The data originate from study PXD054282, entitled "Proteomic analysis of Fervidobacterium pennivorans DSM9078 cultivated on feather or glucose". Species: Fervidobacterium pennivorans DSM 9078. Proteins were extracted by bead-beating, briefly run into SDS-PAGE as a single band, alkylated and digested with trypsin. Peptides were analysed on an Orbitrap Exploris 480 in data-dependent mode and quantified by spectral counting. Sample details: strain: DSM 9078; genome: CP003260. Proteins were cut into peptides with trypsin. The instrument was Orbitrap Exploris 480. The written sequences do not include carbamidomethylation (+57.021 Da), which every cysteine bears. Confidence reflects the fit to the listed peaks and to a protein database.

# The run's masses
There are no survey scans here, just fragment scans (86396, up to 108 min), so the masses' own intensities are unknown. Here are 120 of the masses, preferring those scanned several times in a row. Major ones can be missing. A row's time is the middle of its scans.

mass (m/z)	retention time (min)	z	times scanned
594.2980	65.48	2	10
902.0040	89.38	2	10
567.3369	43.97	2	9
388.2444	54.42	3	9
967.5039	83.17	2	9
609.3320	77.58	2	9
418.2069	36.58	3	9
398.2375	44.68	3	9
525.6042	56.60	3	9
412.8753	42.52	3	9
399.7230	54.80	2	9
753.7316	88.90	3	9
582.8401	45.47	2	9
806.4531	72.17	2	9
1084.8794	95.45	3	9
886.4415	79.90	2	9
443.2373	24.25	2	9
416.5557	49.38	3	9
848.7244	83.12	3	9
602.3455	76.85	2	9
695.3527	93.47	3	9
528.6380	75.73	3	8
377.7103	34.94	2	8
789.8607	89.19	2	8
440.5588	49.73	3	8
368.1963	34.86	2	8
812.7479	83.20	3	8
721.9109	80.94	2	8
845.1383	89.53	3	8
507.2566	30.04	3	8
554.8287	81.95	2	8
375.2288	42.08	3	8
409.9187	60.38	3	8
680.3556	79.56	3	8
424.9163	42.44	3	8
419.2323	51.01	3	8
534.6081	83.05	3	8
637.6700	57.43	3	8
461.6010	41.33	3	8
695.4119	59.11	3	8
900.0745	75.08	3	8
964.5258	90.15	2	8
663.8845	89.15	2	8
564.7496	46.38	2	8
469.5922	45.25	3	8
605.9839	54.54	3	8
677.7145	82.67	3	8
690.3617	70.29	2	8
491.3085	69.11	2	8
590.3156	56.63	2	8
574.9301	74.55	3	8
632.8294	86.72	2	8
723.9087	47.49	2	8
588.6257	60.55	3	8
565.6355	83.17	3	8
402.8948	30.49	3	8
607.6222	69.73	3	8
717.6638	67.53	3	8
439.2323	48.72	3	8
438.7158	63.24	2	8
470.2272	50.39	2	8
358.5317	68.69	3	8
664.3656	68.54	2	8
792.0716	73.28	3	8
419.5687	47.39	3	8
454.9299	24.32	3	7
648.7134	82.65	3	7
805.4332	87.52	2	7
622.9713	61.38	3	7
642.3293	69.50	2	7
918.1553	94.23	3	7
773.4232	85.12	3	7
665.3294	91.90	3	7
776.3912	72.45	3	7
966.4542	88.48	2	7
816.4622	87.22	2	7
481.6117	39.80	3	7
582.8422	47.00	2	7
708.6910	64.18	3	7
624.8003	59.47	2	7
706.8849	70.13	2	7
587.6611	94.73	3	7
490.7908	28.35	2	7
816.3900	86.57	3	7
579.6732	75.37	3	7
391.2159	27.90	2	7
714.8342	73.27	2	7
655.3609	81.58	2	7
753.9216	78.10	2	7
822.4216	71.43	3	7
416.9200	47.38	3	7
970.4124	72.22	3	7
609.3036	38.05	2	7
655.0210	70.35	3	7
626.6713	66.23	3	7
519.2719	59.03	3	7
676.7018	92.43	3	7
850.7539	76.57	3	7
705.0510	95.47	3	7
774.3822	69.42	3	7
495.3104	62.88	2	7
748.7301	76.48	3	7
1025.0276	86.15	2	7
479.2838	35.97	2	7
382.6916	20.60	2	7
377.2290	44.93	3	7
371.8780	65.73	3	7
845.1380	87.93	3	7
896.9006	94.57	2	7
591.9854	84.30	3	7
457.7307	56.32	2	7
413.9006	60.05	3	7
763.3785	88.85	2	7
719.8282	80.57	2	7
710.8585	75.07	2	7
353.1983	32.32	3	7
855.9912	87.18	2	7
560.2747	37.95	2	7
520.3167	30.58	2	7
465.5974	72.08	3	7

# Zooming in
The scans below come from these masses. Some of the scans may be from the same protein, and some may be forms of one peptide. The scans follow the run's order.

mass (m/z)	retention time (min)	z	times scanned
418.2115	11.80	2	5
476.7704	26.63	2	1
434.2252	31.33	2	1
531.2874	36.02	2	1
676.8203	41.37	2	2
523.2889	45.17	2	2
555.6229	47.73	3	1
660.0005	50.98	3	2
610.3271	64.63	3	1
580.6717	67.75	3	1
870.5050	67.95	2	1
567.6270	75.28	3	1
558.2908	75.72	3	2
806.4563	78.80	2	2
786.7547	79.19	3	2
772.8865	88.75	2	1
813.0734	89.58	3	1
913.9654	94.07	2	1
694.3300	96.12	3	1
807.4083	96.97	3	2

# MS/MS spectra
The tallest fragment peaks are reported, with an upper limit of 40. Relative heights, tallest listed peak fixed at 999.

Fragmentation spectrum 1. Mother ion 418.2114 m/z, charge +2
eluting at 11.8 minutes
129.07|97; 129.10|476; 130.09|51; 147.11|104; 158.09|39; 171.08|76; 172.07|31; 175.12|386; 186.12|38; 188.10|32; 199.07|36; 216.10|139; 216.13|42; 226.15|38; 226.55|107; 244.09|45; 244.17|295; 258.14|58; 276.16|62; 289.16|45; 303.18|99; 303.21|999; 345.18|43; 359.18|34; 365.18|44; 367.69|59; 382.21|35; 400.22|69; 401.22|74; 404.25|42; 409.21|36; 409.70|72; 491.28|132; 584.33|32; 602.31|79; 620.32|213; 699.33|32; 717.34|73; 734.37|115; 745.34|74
Candidate sequences:
1) TNESKEK | very strong
From: 3-methyl-2-oxobutanoate hydroxymethyltransferase (panB, H9UEL1)
Peak annotations: 129.10 [y1-H2O] | 130.09 [y1-NH3] | 147.11 [y1] | 188.10 [a2] | 199.07 [b2-NH3] | 216.10 [b2] | 258.14 [y2-H2O] | 276.16 [y2] | 345.18 [int. ESK] | 359.18 [y6-NH3(2+)] | 367.69 [y6(2+)] | 404.25 [y3] | 409.21 [p-H2O(2+)] | 409.70 [p-NH3(2+)] | 491.28 [y4] | 602.31 [y5-H2O] | 620.32 [y5] | 717.34 [y6-NH3] | 734.37 [y6]

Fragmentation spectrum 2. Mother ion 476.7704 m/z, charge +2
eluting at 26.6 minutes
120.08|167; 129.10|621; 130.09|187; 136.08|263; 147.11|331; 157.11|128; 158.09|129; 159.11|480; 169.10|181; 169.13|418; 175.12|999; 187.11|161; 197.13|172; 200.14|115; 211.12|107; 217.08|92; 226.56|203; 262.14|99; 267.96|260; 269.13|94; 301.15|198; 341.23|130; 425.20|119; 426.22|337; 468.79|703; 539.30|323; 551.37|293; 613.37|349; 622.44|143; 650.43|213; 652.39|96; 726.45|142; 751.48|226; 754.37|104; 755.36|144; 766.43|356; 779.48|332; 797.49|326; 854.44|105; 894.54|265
Candidate sequences:
1) SVNLLGGHR | very strong
From: 3-methyl-2-oxobutanoate hydroxymethyltransferase (panB, H9UEL1)
Peak annotations: 157.11 [y1-H2O] | 158.09 [y1-NH3] | 159.11 [a2] | 169.10 [b2-H2O] | 175.12 [y1] | 187.11 [b2] | 301.15 [b3] | 426.22 [y4] | 539.30 [y5] | 652.39 [y6] | 766.43 [y7]

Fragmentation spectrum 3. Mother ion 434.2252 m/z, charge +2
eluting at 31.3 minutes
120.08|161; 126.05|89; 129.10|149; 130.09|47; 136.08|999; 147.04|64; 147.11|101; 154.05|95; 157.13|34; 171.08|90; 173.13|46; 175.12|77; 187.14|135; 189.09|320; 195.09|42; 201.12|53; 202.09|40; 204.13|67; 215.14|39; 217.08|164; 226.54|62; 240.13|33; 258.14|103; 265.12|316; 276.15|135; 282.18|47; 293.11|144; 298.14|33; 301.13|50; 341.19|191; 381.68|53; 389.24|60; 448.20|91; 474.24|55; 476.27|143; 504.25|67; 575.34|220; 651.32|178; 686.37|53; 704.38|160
Candidate sequences:
1) YEVSIEK | very strong
From: 3-methyl-2-oxobutanoate hydroxymethyltransferase (panB, H9UEL1)
Peak annotations: 129.10 [y1-H2O] | 130.09 [y1-NH3] | 136.08 [Imm-Y] | 147.11 [y1] | 173.13 [int. SI-CO] | 201.12 [int. SI] | 258.14 [y2-H2O] | 265.12 [a2] | 276.15 [y2] | 293.11 [b2] | 389.24 [y3] | 476.27 [y4] | 575.34 [y5] | 686.37 [y6-H2O] | 704.38 [y6]

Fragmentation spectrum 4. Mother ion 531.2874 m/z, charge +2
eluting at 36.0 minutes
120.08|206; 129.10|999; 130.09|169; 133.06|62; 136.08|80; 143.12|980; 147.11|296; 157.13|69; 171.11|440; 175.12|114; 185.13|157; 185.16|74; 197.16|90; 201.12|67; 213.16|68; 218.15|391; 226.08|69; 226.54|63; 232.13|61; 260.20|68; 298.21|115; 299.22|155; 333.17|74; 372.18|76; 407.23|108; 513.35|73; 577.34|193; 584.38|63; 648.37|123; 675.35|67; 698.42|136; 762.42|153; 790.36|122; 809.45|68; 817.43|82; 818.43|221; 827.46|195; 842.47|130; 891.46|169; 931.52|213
Candidate sequences:
1) AVENAGLM[Oxidation]LK | very strong
From: 3-methyl-2-oxobutanoate hydroxymethyltransferase (panB, H9UEL1)
Peak annotations: 129.10 [y1-H2O] | 130.09 [y1-NH3] | 143.12 [a2] | 147.11 [y1] | 171.11 [b2] | 260.20 [y2] | 407.23 [y3] | 577.34 [y5] | 584.38 [y6-CH4SO] | 648.37 [y6] | 698.42 [y7-CH4SO] | 762.42 [y7] | 827.46 [y8-CH4SO] | 891.46 [y8]

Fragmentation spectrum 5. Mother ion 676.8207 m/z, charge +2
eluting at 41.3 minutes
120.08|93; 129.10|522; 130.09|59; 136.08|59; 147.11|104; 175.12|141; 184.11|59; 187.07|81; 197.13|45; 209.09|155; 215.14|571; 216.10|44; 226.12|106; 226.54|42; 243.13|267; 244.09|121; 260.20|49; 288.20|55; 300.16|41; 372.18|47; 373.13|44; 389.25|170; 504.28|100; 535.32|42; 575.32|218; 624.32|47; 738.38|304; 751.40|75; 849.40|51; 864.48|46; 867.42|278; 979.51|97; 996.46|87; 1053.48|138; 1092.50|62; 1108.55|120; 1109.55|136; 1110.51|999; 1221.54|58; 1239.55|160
Candidate sequences:
1) LEGGEEYADTIR | very strong
From: 3-methyl-2-oxobutanoate hydroxymethyltransferase (panB, H9UEL1)
Peak annotations: 136.08 [Imm-Y] | 175.12 [y1] | 187.07 [int. EG] | 215.14 [a2] | 243.13 [b2] | 244.09 [int. EGG] | 288.20 [y2] | 300.16 [b3] | 373.13 [int. EGGE] | 389.25 [y3] | 504.28 [y4] | 575.32 [y5] | 738.38 [y6] | 867.42 [y7] | 996.46 [y8] | 1053.48 [y9] | 1092.50 [y10-H2O] | 1110.51 [y10] | 1221.54 [y11-H2O] | 1239.55 [y11]

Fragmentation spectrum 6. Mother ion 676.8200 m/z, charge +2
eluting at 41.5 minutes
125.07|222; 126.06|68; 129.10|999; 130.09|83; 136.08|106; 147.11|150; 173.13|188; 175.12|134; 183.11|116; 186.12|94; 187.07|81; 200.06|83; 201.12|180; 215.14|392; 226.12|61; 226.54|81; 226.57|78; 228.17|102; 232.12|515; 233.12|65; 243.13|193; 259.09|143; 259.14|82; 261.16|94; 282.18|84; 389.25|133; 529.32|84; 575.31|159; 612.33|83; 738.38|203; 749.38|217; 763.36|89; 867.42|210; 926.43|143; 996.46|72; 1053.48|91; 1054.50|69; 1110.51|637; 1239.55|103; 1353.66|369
The same precursor as scan 5 and at about the same time. Shared peaks include that scan's y3, y5, y6, y7, y8, y9, y10 and y11.
Candidate sequences:
1) LEGGEEYADTIR | very strong
From: 3-methyl-2-oxobutanoate hydroxymethyltransferase (panB, H9UEL1)
Peak annotations: 136.08 [Imm-Y] | 175.12 [y1] | 215.14 [a2] | 243.13 [b2] | 389.25 [y3] | 575.31 [y5] | 738.38 [y6] | 867.42 [y7] | 996.46 [y8] | 1053.48 [y9] | 1110.51 [y10] | 1239.55 [y11]

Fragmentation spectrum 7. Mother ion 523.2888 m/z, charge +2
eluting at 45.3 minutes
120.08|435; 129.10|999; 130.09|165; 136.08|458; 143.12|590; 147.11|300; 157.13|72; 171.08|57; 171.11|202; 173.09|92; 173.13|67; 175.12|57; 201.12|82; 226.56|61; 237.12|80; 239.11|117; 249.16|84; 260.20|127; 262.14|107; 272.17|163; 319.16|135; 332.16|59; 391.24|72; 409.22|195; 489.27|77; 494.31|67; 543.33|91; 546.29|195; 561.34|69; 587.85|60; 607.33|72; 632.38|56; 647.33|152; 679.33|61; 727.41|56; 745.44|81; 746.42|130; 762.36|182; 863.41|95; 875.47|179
Against scan 4, the neutral mass is about 16.00 Da lighter. Recurring here: that scan's b2, y1 and y2. Moved by the same mass: scan 4's y3 to 391.24, y5 to 561.34, y6 to 632.38, y7 to 746.42, y8 to 875.47.
Candidate sequences:
1) AVENAGLMLK | very strong
From: 3-methyl-2-oxobutanoate hydroxymethyltransferase (panB, H9UEL1)
Peak annotations: 129.10 [y1-H2O] | 130.09 [y1-NH3] | 143.12 [a2] | 147.11 [y1] | 171.11 [b2] | 260.20 [y2] | 391.24 [y3] | 561.34 [y5] | 632.38 [y6] | 746.42 [y7] | 875.47 [y8]

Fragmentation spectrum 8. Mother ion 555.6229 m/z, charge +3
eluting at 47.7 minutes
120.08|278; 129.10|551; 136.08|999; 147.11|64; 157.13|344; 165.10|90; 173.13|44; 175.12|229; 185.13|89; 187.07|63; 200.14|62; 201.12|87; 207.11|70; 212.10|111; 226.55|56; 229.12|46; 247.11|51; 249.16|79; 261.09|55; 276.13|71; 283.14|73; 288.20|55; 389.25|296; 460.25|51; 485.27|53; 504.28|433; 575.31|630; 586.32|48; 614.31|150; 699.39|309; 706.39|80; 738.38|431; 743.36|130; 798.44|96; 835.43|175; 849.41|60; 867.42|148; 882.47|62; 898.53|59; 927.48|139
Against scan 5, this peptide measures about 312.22 Da heavier. The peaks in common include scan 5's y1, y2, y3, y4, y5, y6 and y7.
Candidate sequences:
1) AIKLEGGEEYADTIR | very strong
From: 3-methyl-2-oxobutanoate hydroxymethyltransferase (panB, H9UEL1)
Peak annotations: 136.08 [Imm-Y] | 157.13 [a2] | 175.12 [y1] | 185.13 [b2] | 187.07 [int. EG] | 288.20 [y2] | 389.25 [y3] | 504.28 [y4] | 575.31 [y5] | 738.38 [y6] | 798.44 [b8] | 849.41 [y7-H2O] | 867.42 [y7] | 927.48 [b9]

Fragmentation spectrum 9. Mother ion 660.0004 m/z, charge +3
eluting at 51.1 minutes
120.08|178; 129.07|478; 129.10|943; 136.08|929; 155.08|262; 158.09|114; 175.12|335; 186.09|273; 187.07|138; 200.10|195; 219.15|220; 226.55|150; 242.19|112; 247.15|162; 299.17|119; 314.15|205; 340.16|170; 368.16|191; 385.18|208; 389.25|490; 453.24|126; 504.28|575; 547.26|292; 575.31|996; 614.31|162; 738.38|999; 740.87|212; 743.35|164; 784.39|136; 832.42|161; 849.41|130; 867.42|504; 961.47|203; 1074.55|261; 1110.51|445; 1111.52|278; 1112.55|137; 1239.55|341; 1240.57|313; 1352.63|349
Relative to scan 8, the neutral mass is about 313.13 Da heavier. Recurring here: that scan's y1, y3, y4, y5, y6 and y7.
Candidate sequences:
1) AGANAIKLEGGEEYADTIR | very strong
From: 3-methyl-2-oxobutanoate hydroxymethyltransferase (panB, H9UEL1)
Peak annotations: 129.07 [b2] | 136.08 [Imm-Y] | 158.09 [y1-NH3] | 175.12 [y1] | 186.09 [int. AN] | 187.07 [int. EG] | 200.10 [b3] | 242.19 [int. IK] | 299.17 [int. NAI] | 314.15 [b4] | 368.16 [b5-NH3] | 385.18 [b5] | 389.25 [y3] | 504.28 [y4] | 575.31 [y5] | 738.38 [y6] | 740.87 [y13(2+)] | 849.41 [y7-H2O] | 867.42 [y7] | 1110.51 [y10] | 1239.55 [y11] | 1352.63 [y12]

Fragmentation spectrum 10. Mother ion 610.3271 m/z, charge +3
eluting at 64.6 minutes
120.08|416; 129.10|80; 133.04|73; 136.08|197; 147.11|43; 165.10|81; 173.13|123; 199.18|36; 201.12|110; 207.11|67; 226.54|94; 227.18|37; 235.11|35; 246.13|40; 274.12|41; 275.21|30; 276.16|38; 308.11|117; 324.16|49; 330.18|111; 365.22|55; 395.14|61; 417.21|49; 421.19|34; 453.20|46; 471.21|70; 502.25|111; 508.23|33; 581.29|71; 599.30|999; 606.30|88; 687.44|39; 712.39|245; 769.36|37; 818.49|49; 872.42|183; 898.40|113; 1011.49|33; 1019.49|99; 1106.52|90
Candidate sequences:
1) RYANTYEIMLDAIKK | strong
From: 3-methyl-2-oxobutanoate hydroxymethyltransferase (panB, H9UEL1)
Peak annotations: 129.10 [y1-H2O] | 136.08 [Imm-Y] | 147.11 [y1] | 275.21 [y2] | 606.30 [b5] | 687.44 [y6] | 769.36 [b6] | 818.49 [y7] | 898.40 [b7] | 1011.49 [b8]
Probable co-eluting peptide: LSFCLPPEEK [z=2] - 201.12 [b2] | 276.16 [y2] | 502.25 [y4] | 508.23 [b4] | 599.30 [y5] | 712.39 [y6] | 872.42 [y7] | 1019.49 [y8] | 1106.52 [y9]

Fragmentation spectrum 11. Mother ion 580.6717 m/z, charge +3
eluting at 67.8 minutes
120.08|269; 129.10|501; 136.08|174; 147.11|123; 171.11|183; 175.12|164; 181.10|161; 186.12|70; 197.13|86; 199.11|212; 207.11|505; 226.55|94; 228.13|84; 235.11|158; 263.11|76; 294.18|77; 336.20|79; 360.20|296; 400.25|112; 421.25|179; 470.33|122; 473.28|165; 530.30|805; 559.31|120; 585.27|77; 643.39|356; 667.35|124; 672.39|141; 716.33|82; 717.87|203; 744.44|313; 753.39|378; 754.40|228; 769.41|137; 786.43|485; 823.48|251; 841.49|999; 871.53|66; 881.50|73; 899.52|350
Candidate sequences:
1) KITESINIPTIGIGAGR | very strong
From: 3-methyl-2-oxobutanoate hydroxymethyltransferase (panB, H9UEL1)
Peak annotations: 171.11 [int. IG] | 175.12 [y1] | 181.10 [int. PT-H2O] | 199.11 [int. PT] | 228.13 [int. IN] | 360.20 [y4] | 421.25 [y9(2+)] | 473.28 [y5] | 530.30 [y6] | 559.31 [b5] | 643.39 [y7] | 672.39 [b6] | 744.44 [y8] | 769.41 [b7-NH3] | 786.43 [b7] | 823.48 [y9-H2O] | 841.49 [y9] | 871.53 [a8] | 899.52 [b8]

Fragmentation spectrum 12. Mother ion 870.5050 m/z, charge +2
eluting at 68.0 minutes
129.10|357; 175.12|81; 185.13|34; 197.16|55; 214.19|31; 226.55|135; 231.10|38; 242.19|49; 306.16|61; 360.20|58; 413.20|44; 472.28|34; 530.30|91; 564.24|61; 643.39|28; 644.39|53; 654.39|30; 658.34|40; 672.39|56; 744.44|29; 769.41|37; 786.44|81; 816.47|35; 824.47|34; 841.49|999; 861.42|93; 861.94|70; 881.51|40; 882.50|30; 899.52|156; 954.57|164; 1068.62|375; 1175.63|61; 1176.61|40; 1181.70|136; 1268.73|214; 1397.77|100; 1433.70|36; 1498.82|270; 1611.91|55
Same neutral mass as scan 11, at another charge and at about the same time. Shared peaks include that scan's b7, b8, y1, y4, y6, y7, y8 and y9.
Candidate sequences:
1) KITESINIPTIGIGAGR | very strong
From: 3-methyl-2-oxobutanoate hydroxymethyltransferase (panB, H9UEL1)
Peak annotations: 175.12 [y1] | 214.19 [a2] | 231.10 [int. TE] | 242.19 [b2] | 360.20 [y4] | 472.28 [b4] | 530.30 [y6] | 643.39 [y7] | 644.39 [a6] | 654.39 [b6-H2O] | 672.39 [b6] | 744.44 [y8] | 769.41 [b7-NH3] | 786.44 [b7] | 824.47 [y9-NH3] | 841.49 [y9] | 881.51 [b8-H2O] | 882.50 [b8-NH3] | 899.52 [b8] | 954.57 [y10] | 1068.62 [y11] | 1181.70 [y12] | 1268.73 [y13] | 1397.77 [y14] | 1498.82 [y15] | 1611.91 [y16]

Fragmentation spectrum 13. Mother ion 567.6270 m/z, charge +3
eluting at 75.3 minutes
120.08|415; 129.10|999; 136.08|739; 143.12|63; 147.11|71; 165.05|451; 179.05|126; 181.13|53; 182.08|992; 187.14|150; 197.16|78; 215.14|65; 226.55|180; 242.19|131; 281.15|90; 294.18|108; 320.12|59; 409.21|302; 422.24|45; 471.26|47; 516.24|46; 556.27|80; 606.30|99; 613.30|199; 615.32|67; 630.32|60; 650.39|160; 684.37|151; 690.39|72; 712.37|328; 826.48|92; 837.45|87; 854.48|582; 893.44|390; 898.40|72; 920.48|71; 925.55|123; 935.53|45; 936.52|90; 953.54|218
Relative to scan 10, the neutral mass is about 128.10 Da lighter. Shared peaks include scan 10's b5, b7 and y1. Shifted by that mass: that scan's y7 to 690.39 (y6 here).
Candidate sequences:
1) RYANTYEIMLDAIK | strong
From: 3-methyl-2-oxobutanoate hydroxymethyltransferase (panB, H9UEL1)
Peak annotations: 129.10 [y1-H2O] | 136.08 [Imm-Y] | 147.11 [y1] | 242.19 [y2-H2O] | 606.30 [b5] | 690.39 [y6] | 898.40 [b7]

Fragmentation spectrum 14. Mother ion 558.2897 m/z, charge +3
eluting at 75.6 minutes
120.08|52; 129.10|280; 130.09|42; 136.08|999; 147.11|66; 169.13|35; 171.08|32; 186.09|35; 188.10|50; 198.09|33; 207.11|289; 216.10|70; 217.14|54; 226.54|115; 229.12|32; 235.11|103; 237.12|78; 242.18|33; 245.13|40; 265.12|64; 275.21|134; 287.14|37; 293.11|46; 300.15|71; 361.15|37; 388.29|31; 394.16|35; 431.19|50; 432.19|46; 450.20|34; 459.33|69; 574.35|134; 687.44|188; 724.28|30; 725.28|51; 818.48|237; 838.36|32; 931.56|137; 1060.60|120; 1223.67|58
Compared with scan 10, this peptide measures about 156.11 Da lighter. The peaks in common include scan 10's y1, y2, y6 and y7. Moved by the same mass: that scan's b5 to 450.20 (b4 here).
Candidate sequences:
1) YANTYEIMLDAIKK | very strong
From: 3-methyl-2-oxobutanoate hydroxymethyltransferase (panB, H9UEL1)
Peak annotations: 129.10 [y1-H2O] | 130.09 [y1-NH3] | 136.08 [Imm-Y] | 147.11 [y1] | 186.09 [int. AN] | 188.10 [int. NT-CO] | 198.09 [int. NT-H2O] | 207.11 [a2] | 216.10 [int. NT] | 217.14 [int. IM-CO] | 229.12 [int. LD] | 235.11 [b2] | 237.12 [int. TY-CO] | 242.18 [int. IK] | 245.13 [int. IM] | 265.12 [int. TY] | 275.21 [y2] | 287.14 [int. ANT] | 300.15 [int. LDA] | 388.29 [y3] | 394.16 [int. TYE] | 431.19 [int. MLDA] | 432.19 [b4-H2O] | 450.20 [b4] | 459.33 [y4] | 574.35 [y5] | 687.44 [y6] | 724.28 [b6-H2O] | 725.28 [b6-NH3] | 818.48 [y7] | 838.36 [b7-NH3] | 931.56 [y8] | 1060.60 [y9] | 1223.67 [y10]

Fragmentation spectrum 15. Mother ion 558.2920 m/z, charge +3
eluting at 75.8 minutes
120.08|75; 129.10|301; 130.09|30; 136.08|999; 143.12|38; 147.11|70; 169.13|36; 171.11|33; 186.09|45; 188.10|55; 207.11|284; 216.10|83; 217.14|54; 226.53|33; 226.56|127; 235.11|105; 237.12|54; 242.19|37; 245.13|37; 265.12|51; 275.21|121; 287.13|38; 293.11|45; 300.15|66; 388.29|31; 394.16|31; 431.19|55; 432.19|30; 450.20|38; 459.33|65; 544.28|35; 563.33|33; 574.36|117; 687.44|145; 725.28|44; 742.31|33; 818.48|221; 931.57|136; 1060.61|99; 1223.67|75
The same precursor as scan 14 and at about the same time. The peaks in common include that scan's y3, y4, y5, y6, y7, y8, y9 and y10.
Candidate sequences:
1) YANTYEIMLDAIKK | very strong
From: 3-methyl-2-oxobutanoate hydroxymethyltransferase (panB, H9UEL1)
Peak annotations: 129.10 [y1-H2O] | 130.09 [y1-NH3] | 136.08 [Imm-Y] | 147.11 [y1] | 186.09 [int. AN] | 188.10 [int. NT-CO] | 207.11 [a2] | 216.10 [int. NT] | 217.14 [int. IM-CO] | 235.11 [b2] | 237.12 [int. TY-CO] | 242.19 [int. IK] | 245.13 [int. IM] | 265.12 [int. TY] | 275.21 [y2] | 287.13 [int. ANT] | 300.15 [int. LDA] | 388.29 [y3] | 394.16 [int. TYE] | 431.19 [int. MLDA] | 432.19 [b4-H2O] | 450.20 [b4] | 459.33 [y4] | 574.36 [y5] | 687.44 [y6] | 725.28 [b6-NH3] | 742.31 [b6] | 818.48 [y7] | 931.57 [y8] | 1060.61 [y9] | 1223.67 [y10]

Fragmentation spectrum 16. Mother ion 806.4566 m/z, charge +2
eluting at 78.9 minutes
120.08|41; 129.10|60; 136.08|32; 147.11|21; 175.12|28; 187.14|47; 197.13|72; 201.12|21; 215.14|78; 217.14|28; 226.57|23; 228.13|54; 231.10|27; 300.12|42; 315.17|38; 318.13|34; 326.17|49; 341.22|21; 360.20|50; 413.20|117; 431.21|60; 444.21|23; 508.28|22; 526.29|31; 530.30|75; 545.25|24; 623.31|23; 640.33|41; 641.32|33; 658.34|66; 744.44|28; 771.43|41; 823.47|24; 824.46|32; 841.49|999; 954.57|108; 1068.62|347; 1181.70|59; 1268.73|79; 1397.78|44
Relative to scan 11, the neutral mass is about 128.09 Da lighter. Shared peaks include scan 11's y1, y4, y6, y8 and y9. Shifted by that mass: scan 11's b5 to 431.21 (b4 here), b7 to 658.34 (b6 here), b8 to 771.43 (b7 here).
Candidate sequences:
1) ITESINIPTIGIGAGR | very strong
From: 3-methyl-2-oxobutanoate hydroxymethyltransferase (panB, H9UEL1)
Peak annotations: 175.12 [y1] | 187.14 [a2] | 197.13 [b2-H2O] | 201.12 [int. SI] | 215.14 [b2] | 228.13 [int. IN] | 231.10 [int. TE] | 300.12 [int. TES-H2O] | 315.17 [int. SIN] | 318.13 [int. TES] | 326.17 [b3-H2O] | 341.22 [int. INI] | 360.20 [y4] | 413.20 [b4-H2O] | 431.21 [b4] | 444.21 [int. ESIN] | 526.29 [b5-H2O] | 530.30 [y6] | 640.33 [b6-H2O] | 641.32 [b6-NH3] | 658.34 [b6] | 744.44 [y8] | 771.43 [b7] | 823.47 [y9-H2O] | 824.46 [y9-NH3] | 841.49 [y9] | 954.57 [y10] | 1068.62 [y11] | 1181.70 [y12] | 1268.73 [y13] | 1397.78 [y14]

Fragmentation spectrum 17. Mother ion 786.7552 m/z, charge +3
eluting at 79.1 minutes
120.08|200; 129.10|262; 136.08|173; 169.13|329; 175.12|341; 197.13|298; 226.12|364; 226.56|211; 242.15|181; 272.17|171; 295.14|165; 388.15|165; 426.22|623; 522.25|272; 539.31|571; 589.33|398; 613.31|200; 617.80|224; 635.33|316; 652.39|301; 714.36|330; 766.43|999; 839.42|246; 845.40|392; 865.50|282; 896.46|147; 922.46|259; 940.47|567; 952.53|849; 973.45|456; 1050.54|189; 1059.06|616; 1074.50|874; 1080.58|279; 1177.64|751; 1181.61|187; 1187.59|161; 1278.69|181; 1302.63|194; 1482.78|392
Compared with scan 2, this peptide measures about 1405.72 Da heavier. The peaks in common include scan 2's y1, y4, y5, y6 and y7.
Candidate sequences:
1) AGIPVMGHLGFTPQSVNLLGGHR | very strong
From: 3-methyl-2-oxobutanoate hydroxymethyltransferase (panB, H9UEL1)
Peak annotations: 120.08 [Imm-F] | 169.13 [int. PV-CO] | 175.12 [y1] | 197.13 [int. PV] | 226.12 [int. PQ] | 242.15 [b3] | 426.22 [y4] | 522.25 [int. PVMGH] | 539.31 [y5] | 589.33 [y11(2+)] | 635.33 [int. PVMGHL] | 652.39 [y6] | 766.43 [y7] | 865.50 [y8] | 952.53 [y9] | 1050.54 [y20-NH3(2+)] | 1059.06 [y20(2+)] | 1177.64 [y11] | 1181.61 [b12] | 1482.78 [y14]

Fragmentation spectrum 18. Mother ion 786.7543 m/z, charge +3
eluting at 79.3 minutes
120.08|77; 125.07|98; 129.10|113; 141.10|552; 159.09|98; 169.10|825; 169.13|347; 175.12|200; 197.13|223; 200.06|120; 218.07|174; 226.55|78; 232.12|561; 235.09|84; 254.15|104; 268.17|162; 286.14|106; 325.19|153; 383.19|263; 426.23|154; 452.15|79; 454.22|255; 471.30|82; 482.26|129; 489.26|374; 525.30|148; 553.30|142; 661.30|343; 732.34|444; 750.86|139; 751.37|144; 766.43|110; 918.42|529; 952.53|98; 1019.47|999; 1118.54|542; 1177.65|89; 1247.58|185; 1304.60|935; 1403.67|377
Same precursor as scan 17 and at about the same time. Shared peaks include scan 17's y1, y4, y7, y9 and y11.
Candidate sequences:
1) AGIPVMGHLGFTPQSVNLLGGHR | weak
From: 3-methyl-2-oxobutanoate hydroxymethyltransferase (panB, H9UEL1), if the peptide is right
Peak annotations: 120.08 [Imm-F] | 175.12 [y1] | 426.23 [y4] | 766.43 [y7] | 952.53 [y9] | 1177.65 [y11]

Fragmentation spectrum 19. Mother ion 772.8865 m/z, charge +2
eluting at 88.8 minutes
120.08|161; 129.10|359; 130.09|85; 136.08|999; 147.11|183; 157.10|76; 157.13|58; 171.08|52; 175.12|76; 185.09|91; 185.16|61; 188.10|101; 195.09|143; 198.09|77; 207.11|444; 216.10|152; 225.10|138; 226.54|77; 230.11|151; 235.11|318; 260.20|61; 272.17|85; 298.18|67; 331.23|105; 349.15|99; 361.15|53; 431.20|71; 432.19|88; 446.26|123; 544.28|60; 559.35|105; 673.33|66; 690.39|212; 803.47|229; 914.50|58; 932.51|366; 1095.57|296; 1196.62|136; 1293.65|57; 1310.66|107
Against scan 14, the neutral mass is about 128.09 Da lighter. The peaks in common include scan 14's b2 and y1. Shifted by that mass: that scan's y3 to 260.20 (y2 here), y4 to 331.23 (y3 here), y5 to 446.26 (y4 here), y6 to 559.35 (y5 here), y7 to 690.39 (y6 here).
Candidate sequences:
1) YANTYEIMLDAIK | very strong
From: 3-methyl-2-oxobutanoate hydroxymethyltransferase (panB, H9UEL1)
Peak annotations: 129.10 [y1-H2O] | 130.09 [y1-NH3] | 136.08 [Imm-Y] | 147.11 [y1] | 188.10 [int. NT-CO] | 198.09 [int. NT-H2O] | 207.11 [a2] | 216.10 [int. NT] | 235.11 [b2] | 260.20 [y2] | 331.23 [y3] | 349.15 [b3] | 431.20 [int. MLDA] | 432.19 [b4-H2O] | 446.26 [y4] | 559.35 [y5] | 690.39 [y6] | 803.47 [y7] | 914.50 [y8-H2O] | 932.51 [y8] | 1095.57 [y9] | 1196.62 [y10] | 1293.65 [y11-NH3] | 1310.66 [y11]

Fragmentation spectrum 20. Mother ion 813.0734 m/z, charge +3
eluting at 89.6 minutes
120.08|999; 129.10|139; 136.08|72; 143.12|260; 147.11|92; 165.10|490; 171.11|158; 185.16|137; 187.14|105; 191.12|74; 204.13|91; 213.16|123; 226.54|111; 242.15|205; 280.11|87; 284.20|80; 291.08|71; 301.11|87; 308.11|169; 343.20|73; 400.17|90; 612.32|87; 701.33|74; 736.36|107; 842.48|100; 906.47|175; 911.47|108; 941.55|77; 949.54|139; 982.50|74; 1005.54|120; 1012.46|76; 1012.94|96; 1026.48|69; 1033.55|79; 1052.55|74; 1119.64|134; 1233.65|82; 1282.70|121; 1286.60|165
Candidate sequences:
1) FCDGQVLVFHDIVGLSQM[Oxidation]NLK isolated at M+1 | strong
From: 3-methyl-2-oxobutanoate hydroxymethyltransferase (panB, H9UEL1)
Peak annotations: 120.08 [Imm-F] | 129.10 [y1-H2O] | 147.11 [y1] | 280.11 [a2] | 301.11 [int. DGQ] | 308.11 [b2] | 736.36 [y6] | 906.47 [y8] | 1005.54 [y9] | 1233.65 [y11]

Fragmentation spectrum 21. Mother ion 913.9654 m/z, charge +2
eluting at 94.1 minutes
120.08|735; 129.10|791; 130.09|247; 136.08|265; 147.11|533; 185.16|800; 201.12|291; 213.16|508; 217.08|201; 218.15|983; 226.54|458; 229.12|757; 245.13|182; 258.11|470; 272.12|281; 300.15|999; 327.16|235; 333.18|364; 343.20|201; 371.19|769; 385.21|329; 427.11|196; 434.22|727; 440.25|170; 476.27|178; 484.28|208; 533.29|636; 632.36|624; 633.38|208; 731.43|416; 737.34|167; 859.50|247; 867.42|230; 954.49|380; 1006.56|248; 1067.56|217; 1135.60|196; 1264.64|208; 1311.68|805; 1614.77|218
Candidate sequences:
1) IVGDMPFLSYEVSIEK | strong
From: 3-methyl-2-oxobutanoate hydroxymethyltransferase (panB, H9UEL1)
Peak annotations: 120.08 [Imm-F] | 129.10 [y1-H2O] | 130.09 [y1-NH3] | 136.08 [Imm-Y] | 147.11 [y1] | 185.16 [a2] | 213.16 [b2] | 272.12 [int. VGD] | 385.21 [b4] | 476.27 [y4] | 1067.56 [y9] | 1311.68 [y11] | 1614.77 [y14]

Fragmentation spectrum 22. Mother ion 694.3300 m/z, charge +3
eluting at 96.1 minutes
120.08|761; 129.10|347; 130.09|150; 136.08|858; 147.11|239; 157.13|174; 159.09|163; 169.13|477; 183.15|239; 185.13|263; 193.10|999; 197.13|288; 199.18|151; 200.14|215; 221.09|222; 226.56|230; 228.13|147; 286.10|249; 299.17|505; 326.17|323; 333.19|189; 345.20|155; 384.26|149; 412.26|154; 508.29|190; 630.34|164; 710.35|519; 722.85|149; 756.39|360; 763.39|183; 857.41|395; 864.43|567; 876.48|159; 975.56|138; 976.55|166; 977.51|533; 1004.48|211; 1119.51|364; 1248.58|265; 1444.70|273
Candidate sequences:
1) GYDSTIPVSMEEMLMHIK | weak
From: 3-methyl-2-oxobutanoate hydroxymethyltransferase (panB, H9UEL1), if the peptide is right
Peak annotations: 129.10 [y1-H2O] | 130.09 [y1-NH3] | 136.08 [Imm-Y] | 147.11 [y1] | 193.10 [a2] | 221.09 [b2] | 722.85 [y12(2+)] | 864.43 [y15-H2O(2+)] | 1248.58 [y10] | 1444.70 [y12]

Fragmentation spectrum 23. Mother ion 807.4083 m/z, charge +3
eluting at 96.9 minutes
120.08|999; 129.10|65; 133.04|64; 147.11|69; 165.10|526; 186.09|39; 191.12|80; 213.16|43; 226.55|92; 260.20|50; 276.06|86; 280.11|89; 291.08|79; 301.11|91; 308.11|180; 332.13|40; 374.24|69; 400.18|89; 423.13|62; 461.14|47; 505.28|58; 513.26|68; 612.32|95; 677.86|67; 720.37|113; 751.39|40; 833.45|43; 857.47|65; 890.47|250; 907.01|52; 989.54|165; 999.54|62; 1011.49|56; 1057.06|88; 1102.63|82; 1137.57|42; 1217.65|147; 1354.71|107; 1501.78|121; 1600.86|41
Candidate sequences:
1) FCDGQVLVFHDIVGLSQMNLK | very strong
From: 3-methyl-2-oxobutanoate hydroxymethyltransferase (panB, H9UEL1)
Peak annotations: 120.08 [Imm-F] | 129.10 [y1-H2O] | 133.04 [Imm-C(cam)] | 147.11 [y1] | 186.09 [int. GQ] | 213.16 [int. VL] | 260.20 [y2] | 276.06 [int. CD] | 280.11 [a2] | 301.11 [int. DGQ] | 308.11 [b2] | 374.24 [y3] | 423.13 [b3] | 505.28 [y4] | 677.86 [y12(2+)] | 720.37 [y6] | 751.39 [y13(2+)] | 833.45 [y7] | 857.47 [y15(2+)] | 890.47 [y8] | 907.01 [y16(2+)] | 989.54 [y9] | 999.54 [y18(2+)] | 1057.06 [y19(2+)] | 1102.63 [y10] | 1217.65 [y11] | 1354.71 [y12] | 1501.78 [y13] | 1600.86 [y14]

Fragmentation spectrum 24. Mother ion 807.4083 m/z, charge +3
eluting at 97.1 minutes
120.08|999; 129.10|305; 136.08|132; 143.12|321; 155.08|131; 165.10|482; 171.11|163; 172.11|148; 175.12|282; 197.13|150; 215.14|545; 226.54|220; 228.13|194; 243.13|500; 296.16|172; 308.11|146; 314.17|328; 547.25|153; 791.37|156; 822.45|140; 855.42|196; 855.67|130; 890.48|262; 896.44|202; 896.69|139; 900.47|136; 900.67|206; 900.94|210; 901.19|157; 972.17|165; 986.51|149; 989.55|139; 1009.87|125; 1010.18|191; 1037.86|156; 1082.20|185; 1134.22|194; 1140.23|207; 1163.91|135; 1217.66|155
The same precursor as scan 23 and at about the same time. Recurring here: scan 23's b2, y8, y9 and y11.
Candidate sequences:
1) FCDGQVLVFHDIVGLSQMNLK | weak
From: 3-methyl-2-oxobutanoate hydroxymethyltransferase (panB, H9UEL1), if the peptide is right
Peak annotations: 120.08 [Imm-F] | 129.10 [y1-H2O] | 308.11 [b2] | 890.48 [y8] | 989.55 [y9] | 1217.66 [y11]

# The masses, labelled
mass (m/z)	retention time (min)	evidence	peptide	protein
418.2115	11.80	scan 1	TNESKEK	panB
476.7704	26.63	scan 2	SVNLLGGHR	panB
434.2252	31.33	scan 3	YEVSIEK	panB
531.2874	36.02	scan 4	AVENAGLM[Oxidation]LK	panB
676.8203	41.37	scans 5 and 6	LEGGEEYADTIR	panB
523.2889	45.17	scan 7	AVENAGLMLK	panB
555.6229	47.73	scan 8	AIKLEGGEEYADTIR	panB
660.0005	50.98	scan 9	AGANAIKLEGGEEYADTIR	panB
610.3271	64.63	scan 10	RYANTYEIMLDAIKK	panB
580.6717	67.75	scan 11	KITESINIPTIGIGAGR	panB
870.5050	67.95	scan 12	KITESINIPTIGIGAGR	panB
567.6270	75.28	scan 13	RYANTYEIMLDAIK	panB
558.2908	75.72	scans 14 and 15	YANTYEIMLDAIKK	panB
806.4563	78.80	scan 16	ITESINIPTIGIGAGR	panB
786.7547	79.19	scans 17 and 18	AGIPVMGHLGFTPQSVNLLGGHR	panB
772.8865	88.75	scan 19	YANTYEIMLDAIK	panB
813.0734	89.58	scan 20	FCDGQVLVFHDIVGLSQM[Oxidation]NLK isolated at M+1	panB
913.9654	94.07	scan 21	IVGDMPFLSYEVSIEK	panB
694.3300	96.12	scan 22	GYDSTIPVSMEEMLMHIK (uncertain)	panB, if the peptide is right
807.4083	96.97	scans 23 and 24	FCDGQVLVFHDIVGLSQMNLK	panB

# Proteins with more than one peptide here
- Scans 1, 2, 3, 4, 5, 6, 7, 8, 9, 10, 11, 12, 13, 14, 15, 16, 17, 19, 20, 21 and 23: 16 peptides of 3-methyl-2-oxobutanoate hydroxymethyltransferase (panB, H9UEL1). These scans cover residues 80-124, 129-151, 156-162, 190-227 and 231-245 of its 263 residues. Scans 18, 22 and 24 may belong here too.